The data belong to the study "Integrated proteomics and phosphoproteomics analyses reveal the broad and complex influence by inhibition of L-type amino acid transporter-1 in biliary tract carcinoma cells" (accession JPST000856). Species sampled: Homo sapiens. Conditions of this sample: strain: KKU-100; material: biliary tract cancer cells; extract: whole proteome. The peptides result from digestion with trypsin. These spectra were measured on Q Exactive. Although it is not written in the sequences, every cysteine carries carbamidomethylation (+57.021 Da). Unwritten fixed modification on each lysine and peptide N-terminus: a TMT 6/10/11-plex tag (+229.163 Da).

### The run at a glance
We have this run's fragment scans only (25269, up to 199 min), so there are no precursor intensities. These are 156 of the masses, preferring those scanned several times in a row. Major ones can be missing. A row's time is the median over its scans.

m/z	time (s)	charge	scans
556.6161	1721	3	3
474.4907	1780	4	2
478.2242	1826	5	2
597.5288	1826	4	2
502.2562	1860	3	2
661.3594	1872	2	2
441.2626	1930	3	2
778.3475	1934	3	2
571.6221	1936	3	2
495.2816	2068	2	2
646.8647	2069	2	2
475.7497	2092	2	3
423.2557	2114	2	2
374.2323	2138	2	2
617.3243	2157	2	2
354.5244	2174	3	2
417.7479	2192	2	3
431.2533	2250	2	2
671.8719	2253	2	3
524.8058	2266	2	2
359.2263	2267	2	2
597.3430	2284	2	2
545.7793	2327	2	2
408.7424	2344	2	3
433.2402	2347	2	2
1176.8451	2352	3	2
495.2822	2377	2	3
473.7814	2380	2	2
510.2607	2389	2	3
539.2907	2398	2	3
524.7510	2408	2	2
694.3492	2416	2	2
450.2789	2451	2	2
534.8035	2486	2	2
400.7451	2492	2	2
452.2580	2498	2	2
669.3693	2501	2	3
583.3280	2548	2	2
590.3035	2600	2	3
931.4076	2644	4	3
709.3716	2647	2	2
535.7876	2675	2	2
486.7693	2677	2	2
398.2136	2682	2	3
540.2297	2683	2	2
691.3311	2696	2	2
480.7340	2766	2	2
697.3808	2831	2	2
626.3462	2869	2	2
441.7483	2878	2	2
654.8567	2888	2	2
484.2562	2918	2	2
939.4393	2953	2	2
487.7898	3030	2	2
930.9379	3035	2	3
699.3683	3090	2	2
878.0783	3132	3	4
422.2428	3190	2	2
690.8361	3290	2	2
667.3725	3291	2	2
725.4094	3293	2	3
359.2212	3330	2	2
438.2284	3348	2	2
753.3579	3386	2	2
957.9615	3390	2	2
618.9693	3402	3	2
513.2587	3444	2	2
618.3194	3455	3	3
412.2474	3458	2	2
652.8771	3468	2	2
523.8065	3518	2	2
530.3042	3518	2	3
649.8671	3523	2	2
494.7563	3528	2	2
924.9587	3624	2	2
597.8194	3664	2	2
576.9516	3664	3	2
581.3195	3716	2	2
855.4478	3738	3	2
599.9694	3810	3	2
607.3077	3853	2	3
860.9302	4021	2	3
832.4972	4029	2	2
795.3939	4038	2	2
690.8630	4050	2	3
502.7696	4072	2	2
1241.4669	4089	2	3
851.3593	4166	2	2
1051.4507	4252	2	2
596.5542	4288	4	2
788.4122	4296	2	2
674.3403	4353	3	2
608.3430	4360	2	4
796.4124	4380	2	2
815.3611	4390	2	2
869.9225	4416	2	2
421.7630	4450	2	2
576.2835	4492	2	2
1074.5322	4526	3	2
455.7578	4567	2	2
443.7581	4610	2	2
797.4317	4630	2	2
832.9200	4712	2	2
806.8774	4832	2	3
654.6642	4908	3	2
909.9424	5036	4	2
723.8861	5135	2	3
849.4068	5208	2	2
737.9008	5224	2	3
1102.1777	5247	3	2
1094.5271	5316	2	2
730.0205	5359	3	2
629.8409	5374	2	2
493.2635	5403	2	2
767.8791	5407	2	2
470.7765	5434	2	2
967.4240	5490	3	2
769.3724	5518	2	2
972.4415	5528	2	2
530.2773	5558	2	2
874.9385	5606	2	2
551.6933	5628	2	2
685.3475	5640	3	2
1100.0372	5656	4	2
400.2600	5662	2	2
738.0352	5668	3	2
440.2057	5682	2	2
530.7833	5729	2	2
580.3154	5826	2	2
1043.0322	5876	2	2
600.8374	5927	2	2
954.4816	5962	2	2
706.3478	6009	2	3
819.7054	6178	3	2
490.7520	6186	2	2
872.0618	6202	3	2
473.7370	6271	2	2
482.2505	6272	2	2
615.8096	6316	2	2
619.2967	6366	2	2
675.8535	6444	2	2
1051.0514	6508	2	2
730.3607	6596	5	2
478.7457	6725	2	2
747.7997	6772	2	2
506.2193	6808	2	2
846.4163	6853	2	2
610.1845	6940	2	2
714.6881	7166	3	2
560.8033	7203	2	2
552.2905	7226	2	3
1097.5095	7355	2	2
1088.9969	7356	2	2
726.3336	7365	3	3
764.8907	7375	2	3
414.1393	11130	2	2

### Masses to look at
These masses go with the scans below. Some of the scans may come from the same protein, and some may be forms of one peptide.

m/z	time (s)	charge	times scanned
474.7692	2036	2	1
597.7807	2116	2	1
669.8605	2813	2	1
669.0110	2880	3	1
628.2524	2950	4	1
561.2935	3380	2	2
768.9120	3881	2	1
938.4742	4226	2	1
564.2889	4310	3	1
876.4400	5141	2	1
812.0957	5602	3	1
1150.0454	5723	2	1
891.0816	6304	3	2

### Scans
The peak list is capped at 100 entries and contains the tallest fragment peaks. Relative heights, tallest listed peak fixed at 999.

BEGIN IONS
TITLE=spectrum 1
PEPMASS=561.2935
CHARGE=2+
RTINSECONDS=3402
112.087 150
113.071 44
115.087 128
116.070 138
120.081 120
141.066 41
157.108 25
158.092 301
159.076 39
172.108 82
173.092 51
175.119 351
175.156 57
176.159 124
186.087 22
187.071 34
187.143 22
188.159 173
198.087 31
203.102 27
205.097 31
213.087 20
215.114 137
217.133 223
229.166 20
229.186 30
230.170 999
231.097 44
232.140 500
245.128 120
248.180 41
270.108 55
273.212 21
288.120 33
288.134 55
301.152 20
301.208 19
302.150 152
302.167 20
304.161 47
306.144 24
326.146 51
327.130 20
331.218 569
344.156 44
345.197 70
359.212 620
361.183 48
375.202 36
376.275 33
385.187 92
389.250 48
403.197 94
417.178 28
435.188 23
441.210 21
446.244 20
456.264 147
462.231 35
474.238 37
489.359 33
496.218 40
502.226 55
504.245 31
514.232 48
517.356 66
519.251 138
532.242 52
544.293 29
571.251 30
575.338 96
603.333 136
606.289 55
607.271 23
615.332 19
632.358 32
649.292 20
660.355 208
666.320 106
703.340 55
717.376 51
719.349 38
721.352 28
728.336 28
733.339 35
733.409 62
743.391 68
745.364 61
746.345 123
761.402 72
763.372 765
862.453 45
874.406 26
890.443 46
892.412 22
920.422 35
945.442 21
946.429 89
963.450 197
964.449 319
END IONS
What it could be: {"EPFGTEGR": "confident"}
Marked peaks:
112.087 → imm R-NH3
120.081 → imm F
141.066 → GT-H2O internal
157.108 → y1-H2O
158.092 → y1-NH3
159.076 → GT internal
175.119 → y1
187.071 → EG internal
203.102 → TE-CO internal
205.097 → FG internal
213.087 → TE-H2O internal
215.114 → y2-NH3
217.133 → PF-CO internal
230.170 → whole tag
231.097 → TE internal
232.140 → y2
245.128 → PF internal
270.108 → GTE-H2O internal
288.120 → GTE internal
288.134 → FGT-H2O internal
302.150 → PFG internal
306.144 → FGT internal
331.218 → a1
344.156 → y3-NH3
359.212 → b1
361.183 → y3
403.197 → PFGT internal
435.188 → FGTE internal
456.264 → b2
462.231 → y4
502.226 → y5-NH3
519.251 → y5
532.242 → PFGTE internal
575.338 → a3
603.333 → b3
632.358 → a4
649.292 → y6-NH3
660.355 → b4
666.320 → y6
733.409 → a5
743.391 → b5-H2O
745.364 → y7-H2O
746.345 → y7-NH3
761.402 → b5
763.372 → y7
862.453 → a6
890.443 → b6

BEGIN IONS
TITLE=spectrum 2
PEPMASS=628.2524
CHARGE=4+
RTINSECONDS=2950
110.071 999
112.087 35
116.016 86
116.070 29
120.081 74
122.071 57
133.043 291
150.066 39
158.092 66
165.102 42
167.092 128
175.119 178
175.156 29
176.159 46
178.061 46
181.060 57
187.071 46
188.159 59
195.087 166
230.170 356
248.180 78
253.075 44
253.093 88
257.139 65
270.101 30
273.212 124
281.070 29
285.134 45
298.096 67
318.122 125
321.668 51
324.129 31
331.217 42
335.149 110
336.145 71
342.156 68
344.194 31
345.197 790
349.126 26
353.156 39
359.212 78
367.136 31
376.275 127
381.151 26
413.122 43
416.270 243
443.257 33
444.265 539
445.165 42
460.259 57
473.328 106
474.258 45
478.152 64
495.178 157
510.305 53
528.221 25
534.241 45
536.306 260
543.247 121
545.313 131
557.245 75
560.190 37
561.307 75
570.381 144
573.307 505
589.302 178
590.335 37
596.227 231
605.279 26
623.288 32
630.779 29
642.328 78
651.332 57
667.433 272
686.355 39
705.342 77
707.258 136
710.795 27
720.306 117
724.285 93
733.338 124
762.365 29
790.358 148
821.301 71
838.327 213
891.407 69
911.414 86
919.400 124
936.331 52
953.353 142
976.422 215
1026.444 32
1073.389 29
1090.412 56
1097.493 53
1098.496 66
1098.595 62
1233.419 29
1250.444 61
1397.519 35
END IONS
What it could be: {"DVECGEGHFCHDNQTCCR": "confident"}
Marked peaks:
110.071 → imm H
112.087 → imm R-NH3
120.081 → imm F
133.043 → imm C(cam)
158.092 → y1-NH3
167.092 → GH-CO internal
175.119 → y1
187.071 → GE internal
195.087 → GH internal
230.170 → whole tag
253.093 → HD internal
257.139 → HF-CO internal
270.101 → CH-CO internal
285.134 → HF internal
298.096 → CH internal
318.122 → y2-NH3
324.129 → EGH internal
335.149 → y2
342.156 → GHF internal
345.197 → b1
367.136 → HDN internal
381.151 → GEGH internal
413.122 → CHD internal
416.270 → a2
444.265 → b2
445.165 → HFC internal
478.152 → y3-NH3
495.178 → y3
545.313 → a3
557.245 → b8^2+
560.190 → FCHD internal
573.307 → b3
596.227 → y4
630.779 → b9^2+
705.342 → a4
707.258 → y5-NH3
710.795 → b10^2+
724.285 → y5
733.338 → b4
762.365 → a5
790.358 → b5
821.301 → y6-NH3
838.327 → y6
891.407 → a6
919.400 → b6
936.331 → y7-NH3
953.353 → y7
976.422 → b7
1073.389 → y8-NH3
1090.412 → y8
1233.419 → y9-NH3
1250.444 → y9
1397.519 → y10

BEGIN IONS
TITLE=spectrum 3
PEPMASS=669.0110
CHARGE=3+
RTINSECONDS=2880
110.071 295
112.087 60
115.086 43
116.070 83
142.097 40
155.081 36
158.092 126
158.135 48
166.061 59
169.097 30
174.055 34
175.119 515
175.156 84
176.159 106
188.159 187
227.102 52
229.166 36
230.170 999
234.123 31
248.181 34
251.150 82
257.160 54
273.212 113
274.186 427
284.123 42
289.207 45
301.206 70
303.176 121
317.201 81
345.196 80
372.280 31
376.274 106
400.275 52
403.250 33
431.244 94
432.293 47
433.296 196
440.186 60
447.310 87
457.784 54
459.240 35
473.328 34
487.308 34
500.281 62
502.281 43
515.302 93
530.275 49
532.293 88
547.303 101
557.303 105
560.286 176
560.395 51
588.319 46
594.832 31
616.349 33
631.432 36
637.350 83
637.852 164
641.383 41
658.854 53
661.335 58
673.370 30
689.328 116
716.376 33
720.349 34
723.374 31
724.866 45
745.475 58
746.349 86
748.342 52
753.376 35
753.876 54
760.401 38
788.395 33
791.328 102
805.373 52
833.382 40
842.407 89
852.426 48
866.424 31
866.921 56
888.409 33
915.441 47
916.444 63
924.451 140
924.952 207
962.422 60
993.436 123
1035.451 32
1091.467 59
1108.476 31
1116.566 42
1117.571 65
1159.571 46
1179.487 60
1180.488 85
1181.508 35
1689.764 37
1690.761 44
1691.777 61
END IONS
What it could be: {"SNEEGSEEKGPEVR": "confident"}
Marked peaks:
112.087 → imm R-NH3
158.092 → y1-NH3
175.119 → y1
230.170 → whole tag
257.160 → y2-NH3
274.186 → y2
284.123 → GPE internal
289.207 → a1
317.201 → b1
403.250 → a2
431.244 → b2
457.784 → y6^2+
500.281 → y4
532.293 → a3
557.303 → y5
560.286 → b3
616.349 → EEK internal
641.383 → EKGP internal
658.854 → y10^2+
661.335 → a4
673.370 → EEKG internal
689.328 → b4
723.374 → y11^2+
724.866 → b9^2+
746.349 → b5
753.376 → b10^2+
753.876 → b10^2+ 13C
833.382 → b6
866.424 → b12^2+
866.921 → b12^2+ 13C
962.422 → b7
1091.467 → b8

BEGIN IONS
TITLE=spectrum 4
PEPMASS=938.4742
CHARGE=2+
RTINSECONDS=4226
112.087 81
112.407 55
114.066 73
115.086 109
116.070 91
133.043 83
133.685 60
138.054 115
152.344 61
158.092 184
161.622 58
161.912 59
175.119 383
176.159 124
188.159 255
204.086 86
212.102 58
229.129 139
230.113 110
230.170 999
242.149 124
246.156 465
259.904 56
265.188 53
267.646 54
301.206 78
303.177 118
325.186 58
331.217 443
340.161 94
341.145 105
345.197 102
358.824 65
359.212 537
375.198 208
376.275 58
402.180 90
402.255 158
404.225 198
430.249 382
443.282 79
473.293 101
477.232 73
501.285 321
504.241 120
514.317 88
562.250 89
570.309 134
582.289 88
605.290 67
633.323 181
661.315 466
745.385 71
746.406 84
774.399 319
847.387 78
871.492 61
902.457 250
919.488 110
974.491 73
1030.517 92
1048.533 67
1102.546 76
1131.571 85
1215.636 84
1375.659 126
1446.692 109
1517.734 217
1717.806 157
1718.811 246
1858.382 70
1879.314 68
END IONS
What it could be: {"EAACLQQTQIEEAR": "confident"}
Marked peaks:
112.087 → imm R-NH3
133.043 → imm C(cam)
158.092 → y1-NH3
175.119 → y1
212.102 → QT-H2O internal
229.129 → y2-NH3
230.113 → QT internal
230.170 → whole tag
242.149 → LQ internal
246.156 → y2
331.217 → a1
359.212 → b1
375.198 → y3
402.180 → CLQ internal
402.255 → a2
430.249 → b2
473.293 → a3
501.285 → b3
504.241 → y4
633.323 → a4
661.315 → b4
745.385 → y6
746.406 → a5
774.399 → b5
902.457 → b6
974.491 → y8
1030.517 → b7
1102.546 → y9
1131.571 → b8
1215.636 → y10
1375.659 → y11
1446.692 → y12
1517.734 → y13

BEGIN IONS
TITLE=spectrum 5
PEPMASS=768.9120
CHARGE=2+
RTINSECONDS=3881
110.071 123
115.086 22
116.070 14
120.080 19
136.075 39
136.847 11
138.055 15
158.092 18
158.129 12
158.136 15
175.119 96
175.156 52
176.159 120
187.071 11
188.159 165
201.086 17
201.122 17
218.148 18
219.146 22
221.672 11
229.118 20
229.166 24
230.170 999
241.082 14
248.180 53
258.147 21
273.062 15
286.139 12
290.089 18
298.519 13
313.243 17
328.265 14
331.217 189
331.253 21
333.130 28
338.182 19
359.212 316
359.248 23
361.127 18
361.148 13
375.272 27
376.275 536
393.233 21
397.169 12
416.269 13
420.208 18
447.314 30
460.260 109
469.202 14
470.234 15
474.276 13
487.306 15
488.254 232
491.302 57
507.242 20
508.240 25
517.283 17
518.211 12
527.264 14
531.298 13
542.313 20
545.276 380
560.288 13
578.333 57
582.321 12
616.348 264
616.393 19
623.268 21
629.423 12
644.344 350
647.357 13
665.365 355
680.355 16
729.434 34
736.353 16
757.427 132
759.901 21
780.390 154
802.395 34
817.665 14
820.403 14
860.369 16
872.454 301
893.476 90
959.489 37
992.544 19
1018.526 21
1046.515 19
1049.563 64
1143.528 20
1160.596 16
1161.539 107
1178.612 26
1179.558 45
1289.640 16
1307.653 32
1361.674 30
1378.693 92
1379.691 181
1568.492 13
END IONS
What it could be: {"EEGVIDSSDK": "confident"}
Marked peaks:
187.071 → EG internal
201.122 → ID-CO internal
229.118 → ID internal
230.170 → whole tag
286.139 → EGV internal
331.217 → a1
359.212 → b1
359.248 → y1-NH3
376.275 → y1
460.260 → a2
474.276 → y2-NH3
488.254 → b2
491.302 → y2
517.283 → a3
527.264 → b3-H2O
545.276 → b3
578.333 → y3
616.348 → a4
644.344 → b4
647.357 → y4-H2O
665.365 → y4
729.434 → a5
757.427 → b5
759.901 → p-H2O^2+
780.390 → y5
872.454 → b6
893.476 → y6
959.489 → b7
992.544 → y7
1018.526 → a8
1046.515 → b8
1049.563 → y8
1143.528 → b9-H2O
1160.596 → y9-H2O
1161.539 → b9
1178.612 → y9

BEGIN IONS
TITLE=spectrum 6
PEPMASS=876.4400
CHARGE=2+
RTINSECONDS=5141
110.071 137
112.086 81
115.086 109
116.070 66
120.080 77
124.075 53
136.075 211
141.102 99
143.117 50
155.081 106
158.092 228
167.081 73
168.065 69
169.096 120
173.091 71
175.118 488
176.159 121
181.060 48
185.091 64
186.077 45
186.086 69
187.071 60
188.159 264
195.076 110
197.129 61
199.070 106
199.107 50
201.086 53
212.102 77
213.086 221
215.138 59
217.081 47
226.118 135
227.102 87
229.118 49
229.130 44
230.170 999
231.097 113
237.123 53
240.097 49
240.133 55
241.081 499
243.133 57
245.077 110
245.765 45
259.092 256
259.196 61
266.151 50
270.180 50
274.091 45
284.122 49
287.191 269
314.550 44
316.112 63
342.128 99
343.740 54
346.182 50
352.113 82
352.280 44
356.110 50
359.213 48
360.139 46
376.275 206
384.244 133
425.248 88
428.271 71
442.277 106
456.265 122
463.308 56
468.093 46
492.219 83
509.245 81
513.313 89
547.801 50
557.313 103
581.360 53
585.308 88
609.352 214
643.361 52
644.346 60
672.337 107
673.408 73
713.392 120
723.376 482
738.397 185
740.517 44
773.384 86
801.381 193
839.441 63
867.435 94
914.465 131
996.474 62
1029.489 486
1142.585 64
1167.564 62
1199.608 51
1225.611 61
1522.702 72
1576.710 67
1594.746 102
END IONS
What it could be: {"PEESELDLTYGNR": "confident"}
Marked peaks:
112.086 → imm R-NH3
136.075 → imm Y
158.092 → y1-NH3
175.118 → y1
230.170 → whole tag
346.182 → y3
428.271 → a2
456.265 → b2
492.219 → y4-NH3
509.245 → y4
557.313 → a3
585.308 → b3
644.346 → a4
672.337 → b4
723.376 → y6
773.384 → a5
801.381 → b5
867.435 → p-H2O^2+
914.465 → b6
1029.489 → b7
1142.585 → b8
1167.564 → y10
1225.611 → b9-H2O

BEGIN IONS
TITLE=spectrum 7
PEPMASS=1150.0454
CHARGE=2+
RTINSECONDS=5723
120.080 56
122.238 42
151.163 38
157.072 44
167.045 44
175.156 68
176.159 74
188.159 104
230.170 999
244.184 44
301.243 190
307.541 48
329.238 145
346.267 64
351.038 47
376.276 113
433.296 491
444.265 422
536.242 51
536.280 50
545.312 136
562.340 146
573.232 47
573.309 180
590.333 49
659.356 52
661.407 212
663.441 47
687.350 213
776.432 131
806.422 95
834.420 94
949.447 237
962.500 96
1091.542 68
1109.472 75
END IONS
What it could be: {"VDENFDCVEADDVEGK": "confident"}
Marked peaks:
120.080 → imm F
230.170 → whole tag
301.243 → a1
329.238 → b1
376.276 → y1
433.296 → y2
444.265 → b2
545.312 → a3
562.340 → y3
573.309 → b3
659.356 → a4
661.407 → y4
687.350 → b4
776.432 → y5
806.422 → a5
834.420 → b5
949.447 → b6
962.500 → y7
1091.542 → y8
1109.472 → b7

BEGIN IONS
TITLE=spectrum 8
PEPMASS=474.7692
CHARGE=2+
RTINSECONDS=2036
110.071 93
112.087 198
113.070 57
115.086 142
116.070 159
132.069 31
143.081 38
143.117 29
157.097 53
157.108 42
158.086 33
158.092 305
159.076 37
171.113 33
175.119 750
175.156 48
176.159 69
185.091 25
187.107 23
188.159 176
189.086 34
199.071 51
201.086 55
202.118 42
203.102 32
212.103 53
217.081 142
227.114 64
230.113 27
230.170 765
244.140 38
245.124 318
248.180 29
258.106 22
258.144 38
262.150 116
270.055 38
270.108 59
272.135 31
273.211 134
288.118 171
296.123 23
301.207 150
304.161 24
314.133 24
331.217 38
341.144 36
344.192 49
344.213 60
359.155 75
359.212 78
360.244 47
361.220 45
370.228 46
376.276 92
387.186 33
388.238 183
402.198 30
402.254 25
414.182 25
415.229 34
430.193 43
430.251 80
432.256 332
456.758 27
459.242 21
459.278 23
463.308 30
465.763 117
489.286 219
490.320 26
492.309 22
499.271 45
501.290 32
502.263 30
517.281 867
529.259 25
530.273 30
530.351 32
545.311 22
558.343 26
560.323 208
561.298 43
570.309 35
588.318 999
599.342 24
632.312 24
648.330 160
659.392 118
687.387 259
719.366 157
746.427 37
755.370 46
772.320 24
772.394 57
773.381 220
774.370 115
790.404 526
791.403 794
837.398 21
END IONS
What it could be: {"ASEAVSR": "confident"}
Marked peaks:
112.087 → imm R-NH3
143.117 → AV-CO internal
157.108 → y1-H2O
158.092 → y1-NH3
171.113 → AV internal
175.119 → y1
187.107 → VS internal
189.086 → SE-CO internal
199.071 → SE-H2O internal
201.086 → EA internal
217.081 → SE internal
230.170 → whole tag
244.140 → y2-H2O
245.124 → y2-NH3
258.144 → AVS internal
262.150 → y2
270.108 → SEA-H2O internal
273.211 → a1
288.118 → SEA internal
301.207 → b1
344.192 → y3-NH3
360.244 → a2
361.220 → y3
370.228 → b2-H2O
387.186 → SEAV internal
388.238 → b2
415.229 → y4-NH3
432.256 → y4
465.763 → p-H2O^2+
489.286 → a3
499.271 → b3-H2O
517.281 → b3
560.323 → a4
561.298 → y5
570.309 → b4-H2O
588.318 → b4
648.330 → y6
659.392 → a5
687.387 → b5

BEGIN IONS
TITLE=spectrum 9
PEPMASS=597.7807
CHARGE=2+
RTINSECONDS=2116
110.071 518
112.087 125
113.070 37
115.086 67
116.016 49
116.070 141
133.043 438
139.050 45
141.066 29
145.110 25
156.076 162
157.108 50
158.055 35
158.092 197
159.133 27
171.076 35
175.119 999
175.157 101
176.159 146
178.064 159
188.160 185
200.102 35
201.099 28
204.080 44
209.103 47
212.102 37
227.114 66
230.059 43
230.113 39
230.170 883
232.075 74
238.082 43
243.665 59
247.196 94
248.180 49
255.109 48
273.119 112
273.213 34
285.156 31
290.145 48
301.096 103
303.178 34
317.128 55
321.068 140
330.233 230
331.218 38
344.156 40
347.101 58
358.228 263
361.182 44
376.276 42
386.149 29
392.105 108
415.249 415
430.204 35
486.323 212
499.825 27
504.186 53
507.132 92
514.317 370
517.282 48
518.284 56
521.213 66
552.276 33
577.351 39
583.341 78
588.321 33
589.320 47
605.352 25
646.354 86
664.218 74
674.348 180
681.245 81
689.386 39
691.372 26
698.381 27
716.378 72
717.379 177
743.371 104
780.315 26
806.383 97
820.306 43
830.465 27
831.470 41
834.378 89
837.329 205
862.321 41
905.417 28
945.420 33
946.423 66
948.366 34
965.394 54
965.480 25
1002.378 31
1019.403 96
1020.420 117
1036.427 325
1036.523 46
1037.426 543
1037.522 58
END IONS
What it could be: {"QGVCCADR": "confident"}
Marked peaks:
112.087 → imm R-NH3
133.043 → imm C(cam)
157.108 → y1-H2O
158.092 → y1-NH3
175.119 → y1
230.170 → whole tag
273.119 → y2-NH3
290.145 → y2
317.128 → GVC internal
330.233 → a1
344.156 → y3-NH3
347.101 → CAD internal
358.228 → b1
361.182 → y3
392.105 → CCA internal
415.249 → b2
486.323 → a3
504.186 → y4-NH3
507.132 → CCAD internal
514.317 → b3
521.213 → y4
646.354 → a4
664.218 → y5-NH3
674.348 → b4
681.245 → y5
780.315 → y6
806.383 → a5
820.306 → y7-NH3
834.378 → b5
837.329 → y7
905.417 → b6

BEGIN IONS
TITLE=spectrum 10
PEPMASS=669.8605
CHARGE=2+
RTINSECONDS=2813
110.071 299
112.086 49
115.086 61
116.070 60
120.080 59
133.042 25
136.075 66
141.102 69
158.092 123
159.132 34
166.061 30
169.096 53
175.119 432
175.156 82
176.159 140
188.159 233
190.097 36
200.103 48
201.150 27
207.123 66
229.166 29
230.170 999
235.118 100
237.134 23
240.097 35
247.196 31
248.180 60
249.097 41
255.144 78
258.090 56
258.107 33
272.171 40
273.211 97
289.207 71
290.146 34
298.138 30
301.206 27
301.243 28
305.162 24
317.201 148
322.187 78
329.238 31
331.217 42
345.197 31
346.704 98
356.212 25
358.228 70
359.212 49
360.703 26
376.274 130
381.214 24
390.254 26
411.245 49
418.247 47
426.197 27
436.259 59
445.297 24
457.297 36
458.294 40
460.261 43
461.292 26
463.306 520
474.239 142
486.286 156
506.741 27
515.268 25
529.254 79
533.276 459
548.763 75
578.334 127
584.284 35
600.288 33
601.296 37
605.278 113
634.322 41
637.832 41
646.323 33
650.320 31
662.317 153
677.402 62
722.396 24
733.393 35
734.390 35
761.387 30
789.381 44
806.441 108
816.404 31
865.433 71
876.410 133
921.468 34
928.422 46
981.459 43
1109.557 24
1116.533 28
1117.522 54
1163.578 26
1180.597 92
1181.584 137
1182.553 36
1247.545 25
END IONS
What it could be: {"STDEVDSK": "confident"}
Marked peaks:
230.170 → whole tag
289.207 → a1
317.201 → b1
376.274 → y1
390.254 → a2
418.247 → b2
445.297 → y2-H2O
463.306 → y2
515.268 → b3-H2O
533.276 → b3
578.334 → y3
634.322 → a4
662.317 → b4
677.402 → y4
733.393 → a5
761.387 → b5
806.441 → y5
876.410 → b6
921.468 → y6

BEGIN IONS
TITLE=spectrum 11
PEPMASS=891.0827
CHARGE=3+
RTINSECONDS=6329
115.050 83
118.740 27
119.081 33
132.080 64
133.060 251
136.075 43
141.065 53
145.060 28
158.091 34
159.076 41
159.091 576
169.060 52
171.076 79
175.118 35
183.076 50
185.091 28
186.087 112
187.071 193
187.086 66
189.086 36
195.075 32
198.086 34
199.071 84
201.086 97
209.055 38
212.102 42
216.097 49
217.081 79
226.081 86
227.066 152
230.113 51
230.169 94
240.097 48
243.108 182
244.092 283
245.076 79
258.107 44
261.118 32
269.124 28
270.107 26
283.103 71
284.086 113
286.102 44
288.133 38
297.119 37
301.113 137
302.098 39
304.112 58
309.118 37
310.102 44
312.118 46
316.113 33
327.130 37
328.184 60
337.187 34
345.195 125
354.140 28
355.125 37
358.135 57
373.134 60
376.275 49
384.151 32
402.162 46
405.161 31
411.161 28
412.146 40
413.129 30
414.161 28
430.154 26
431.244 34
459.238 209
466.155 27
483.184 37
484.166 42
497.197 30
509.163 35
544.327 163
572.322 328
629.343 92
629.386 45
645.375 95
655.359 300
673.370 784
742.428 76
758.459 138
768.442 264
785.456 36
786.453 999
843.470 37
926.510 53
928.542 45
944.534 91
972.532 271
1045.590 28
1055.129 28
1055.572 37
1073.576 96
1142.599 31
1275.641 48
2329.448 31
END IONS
What it could be: {"DNLTLWTADNAGEEGGEAPQEPQ": "probable"}
Marked peaks:
115.050 → GG internal
158.091 → NA-CO internal
159.076 → AD-CO internal
159.091 → imm W
183.076 → EA-H2O internal
186.087 → NA internal
187.071 → AD internal
201.086 → EA internal
226.081 → EGG-H2O internal
230.113 → QE-CO internal
230.169 → whole tag
240.097 → QE-H2O internal
243.108 → NAG internal
244.092 → EGG internal
258.107 → QE internal
288.133 → WT internal
301.113 → ADN internal
316.113 → GEE internal
345.195 → b1
358.135 → DNAG internal
373.134 → GEEG internal
402.162 → TADN internal
431.244 → a2
459.238 → b2
544.327 → a3
572.322 → b3
645.375 → a4
655.359 → b4-H2O
673.370 → b4
758.459 → a5
768.442 → b5-H2O
786.453 → b5
944.534 → a6
972.532 → b6
1045.590 → a7
1055.572 → b7-H2O
1073.576 → b7

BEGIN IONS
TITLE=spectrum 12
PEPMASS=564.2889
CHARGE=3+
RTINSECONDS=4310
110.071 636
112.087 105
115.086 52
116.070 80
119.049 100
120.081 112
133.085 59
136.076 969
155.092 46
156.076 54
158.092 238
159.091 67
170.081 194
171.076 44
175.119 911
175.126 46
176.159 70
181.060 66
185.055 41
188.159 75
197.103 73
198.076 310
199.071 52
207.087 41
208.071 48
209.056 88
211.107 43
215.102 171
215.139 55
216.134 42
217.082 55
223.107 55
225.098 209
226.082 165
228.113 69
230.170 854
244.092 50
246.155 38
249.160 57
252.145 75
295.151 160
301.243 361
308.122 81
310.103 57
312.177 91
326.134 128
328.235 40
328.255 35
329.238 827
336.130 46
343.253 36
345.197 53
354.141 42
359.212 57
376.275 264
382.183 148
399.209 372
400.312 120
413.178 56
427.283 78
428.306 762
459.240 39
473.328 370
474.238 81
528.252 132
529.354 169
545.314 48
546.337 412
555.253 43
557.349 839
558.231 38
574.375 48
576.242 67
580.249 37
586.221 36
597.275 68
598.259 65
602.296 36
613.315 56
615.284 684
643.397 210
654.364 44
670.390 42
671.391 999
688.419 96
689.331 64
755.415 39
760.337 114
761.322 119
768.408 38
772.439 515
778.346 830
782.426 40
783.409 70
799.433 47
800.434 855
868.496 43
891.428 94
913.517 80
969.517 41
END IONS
What it could be: {"VVENEIYSESHR": "confident"}
Marked peaks:
110.071 → imm H
112.087 → imm R-NH3
136.076 → imm Y
158.092 → y1-NH3
175.119 → y1
197.103 → SH-CO internal
199.071 → SE-H2O internal
207.087 → SH-H2O internal
217.082 → SE internal
225.098 → SH internal
226.082 → EN-H2O internal
230.170 → whole tag
244.092 → EN internal
295.151 → y2-NH3
301.243 → a1
312.177 → y2
329.238 → b1
336.130 → ESH-H2O internal
354.141 → ESH internal
382.183 → y3-NH3
399.209 → y3
400.312 → a2
428.306 → b2
528.252 → y4
529.354 → a3
557.349 → b3
597.275 → y5-H2O
598.259 → y5-NH3
615.284 → y5
643.397 → a4
654.364 → b4-NH3
671.391 → b4
760.337 → y6-H2O
761.322 → y6-NH3
772.439 → a5
778.346 → y6
782.426 → b5-H2O
783.409 → b5-NH3
800.434 → b5
891.428 → y7
913.517 → b6

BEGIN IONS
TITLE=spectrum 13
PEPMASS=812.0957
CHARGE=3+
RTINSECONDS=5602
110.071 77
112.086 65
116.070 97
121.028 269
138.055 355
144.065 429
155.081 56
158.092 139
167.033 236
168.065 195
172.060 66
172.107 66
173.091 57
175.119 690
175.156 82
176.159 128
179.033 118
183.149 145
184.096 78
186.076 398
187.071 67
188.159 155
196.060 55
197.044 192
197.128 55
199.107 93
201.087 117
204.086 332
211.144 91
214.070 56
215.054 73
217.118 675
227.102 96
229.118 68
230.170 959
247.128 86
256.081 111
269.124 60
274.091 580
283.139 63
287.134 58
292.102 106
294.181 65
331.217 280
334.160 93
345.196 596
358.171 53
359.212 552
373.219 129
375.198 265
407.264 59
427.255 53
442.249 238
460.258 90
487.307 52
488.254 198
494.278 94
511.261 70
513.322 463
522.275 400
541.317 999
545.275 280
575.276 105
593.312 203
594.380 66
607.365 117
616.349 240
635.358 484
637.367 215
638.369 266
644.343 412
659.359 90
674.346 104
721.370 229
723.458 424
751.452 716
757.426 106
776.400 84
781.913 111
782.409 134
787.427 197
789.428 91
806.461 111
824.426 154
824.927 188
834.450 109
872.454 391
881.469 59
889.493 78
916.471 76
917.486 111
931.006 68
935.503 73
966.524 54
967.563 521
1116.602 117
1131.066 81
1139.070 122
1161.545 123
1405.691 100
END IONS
Compared with scan 5, the neutral mass is about 897.46 Da heavier. Recurring here: scan 5's b1, b2, b3, b4, b5, b6 and b9.
What it could be: {"EEGVIDSSDKEIVAEAER": "confident"}
Marked peaks:
112.086 → imm R-NH3
158.092 → y1-NH3
175.119 → y1
230.170 → whole tag
287.134 → y2-NH3
331.217 → a1
358.171 → y3-NH3
359.212 → b1
375.198 → y3
460.258 → a2
488.254 → b2
545.275 → b3
575.276 → y5
616.349 → a4
637.367 → y9^2+
644.343 → b4
674.346 → y6
757.426 → b5
781.913 → y12^2+
782.409 → y12^2+ 13C
787.427 → y7
824.426 → b11^2+
824.927 → b11^2+ 13C
872.454 → b6
916.471 → y8
1161.545 → b9

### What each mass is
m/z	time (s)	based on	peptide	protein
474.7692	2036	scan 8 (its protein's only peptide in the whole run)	ASEAVSR	WWOX (rests on one peptide)
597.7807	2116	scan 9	QGVCCADR	GRN
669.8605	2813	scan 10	STDEVDSK	SPTBN1
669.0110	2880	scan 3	SNEEGSEEKGPEVR	SFN
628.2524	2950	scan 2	DVECGEGHFCHDNQTCCR	GRN
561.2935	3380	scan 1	EPFGTEGR	G6PD
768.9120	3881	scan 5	EEGVIDSSDK	EIF5
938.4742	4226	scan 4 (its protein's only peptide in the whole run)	EAACLQQTQIEEAR	AGRN (rests on one peptide)
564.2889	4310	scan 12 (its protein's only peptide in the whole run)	VVENEIYSESHR	RCC1L (rests on one peptide)
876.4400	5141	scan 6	PEESELDLTYGNR	G6PD
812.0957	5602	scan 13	EEGVIDSSDKEIVAEAER	EIF5
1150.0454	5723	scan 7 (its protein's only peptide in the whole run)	VDENFDCVEADDVEGK	HAT1 (rests on one peptide)
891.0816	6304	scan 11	DNLTLWTADNAGEEGGEAPQEPQ	SFN

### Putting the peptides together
- Scans 1 and 6: 2 peptides of Glucose-6-phosphate 1-dehydrogenase (G6PD, P11413). These scans cover residues 239-246 and 415-427 of its 515 residues.
- Scans 2 and 9: 2 peptides of Progranulin (GRN, P28799). These scans cover residues 518-535 and 548-555 of its 593 residues.
- Scans 3 and 11: 2 peptides of 14-3-3 protein sigma (SFN, P31947). These scans cover residues 69-82 and 225-247 of its 248 residues.
- Scans 5 and 13: 2 peptides of Eukaryotic translation initiation factor 5 (EIF5, P55010). These scans cover residues 252-269 of its 431 residues.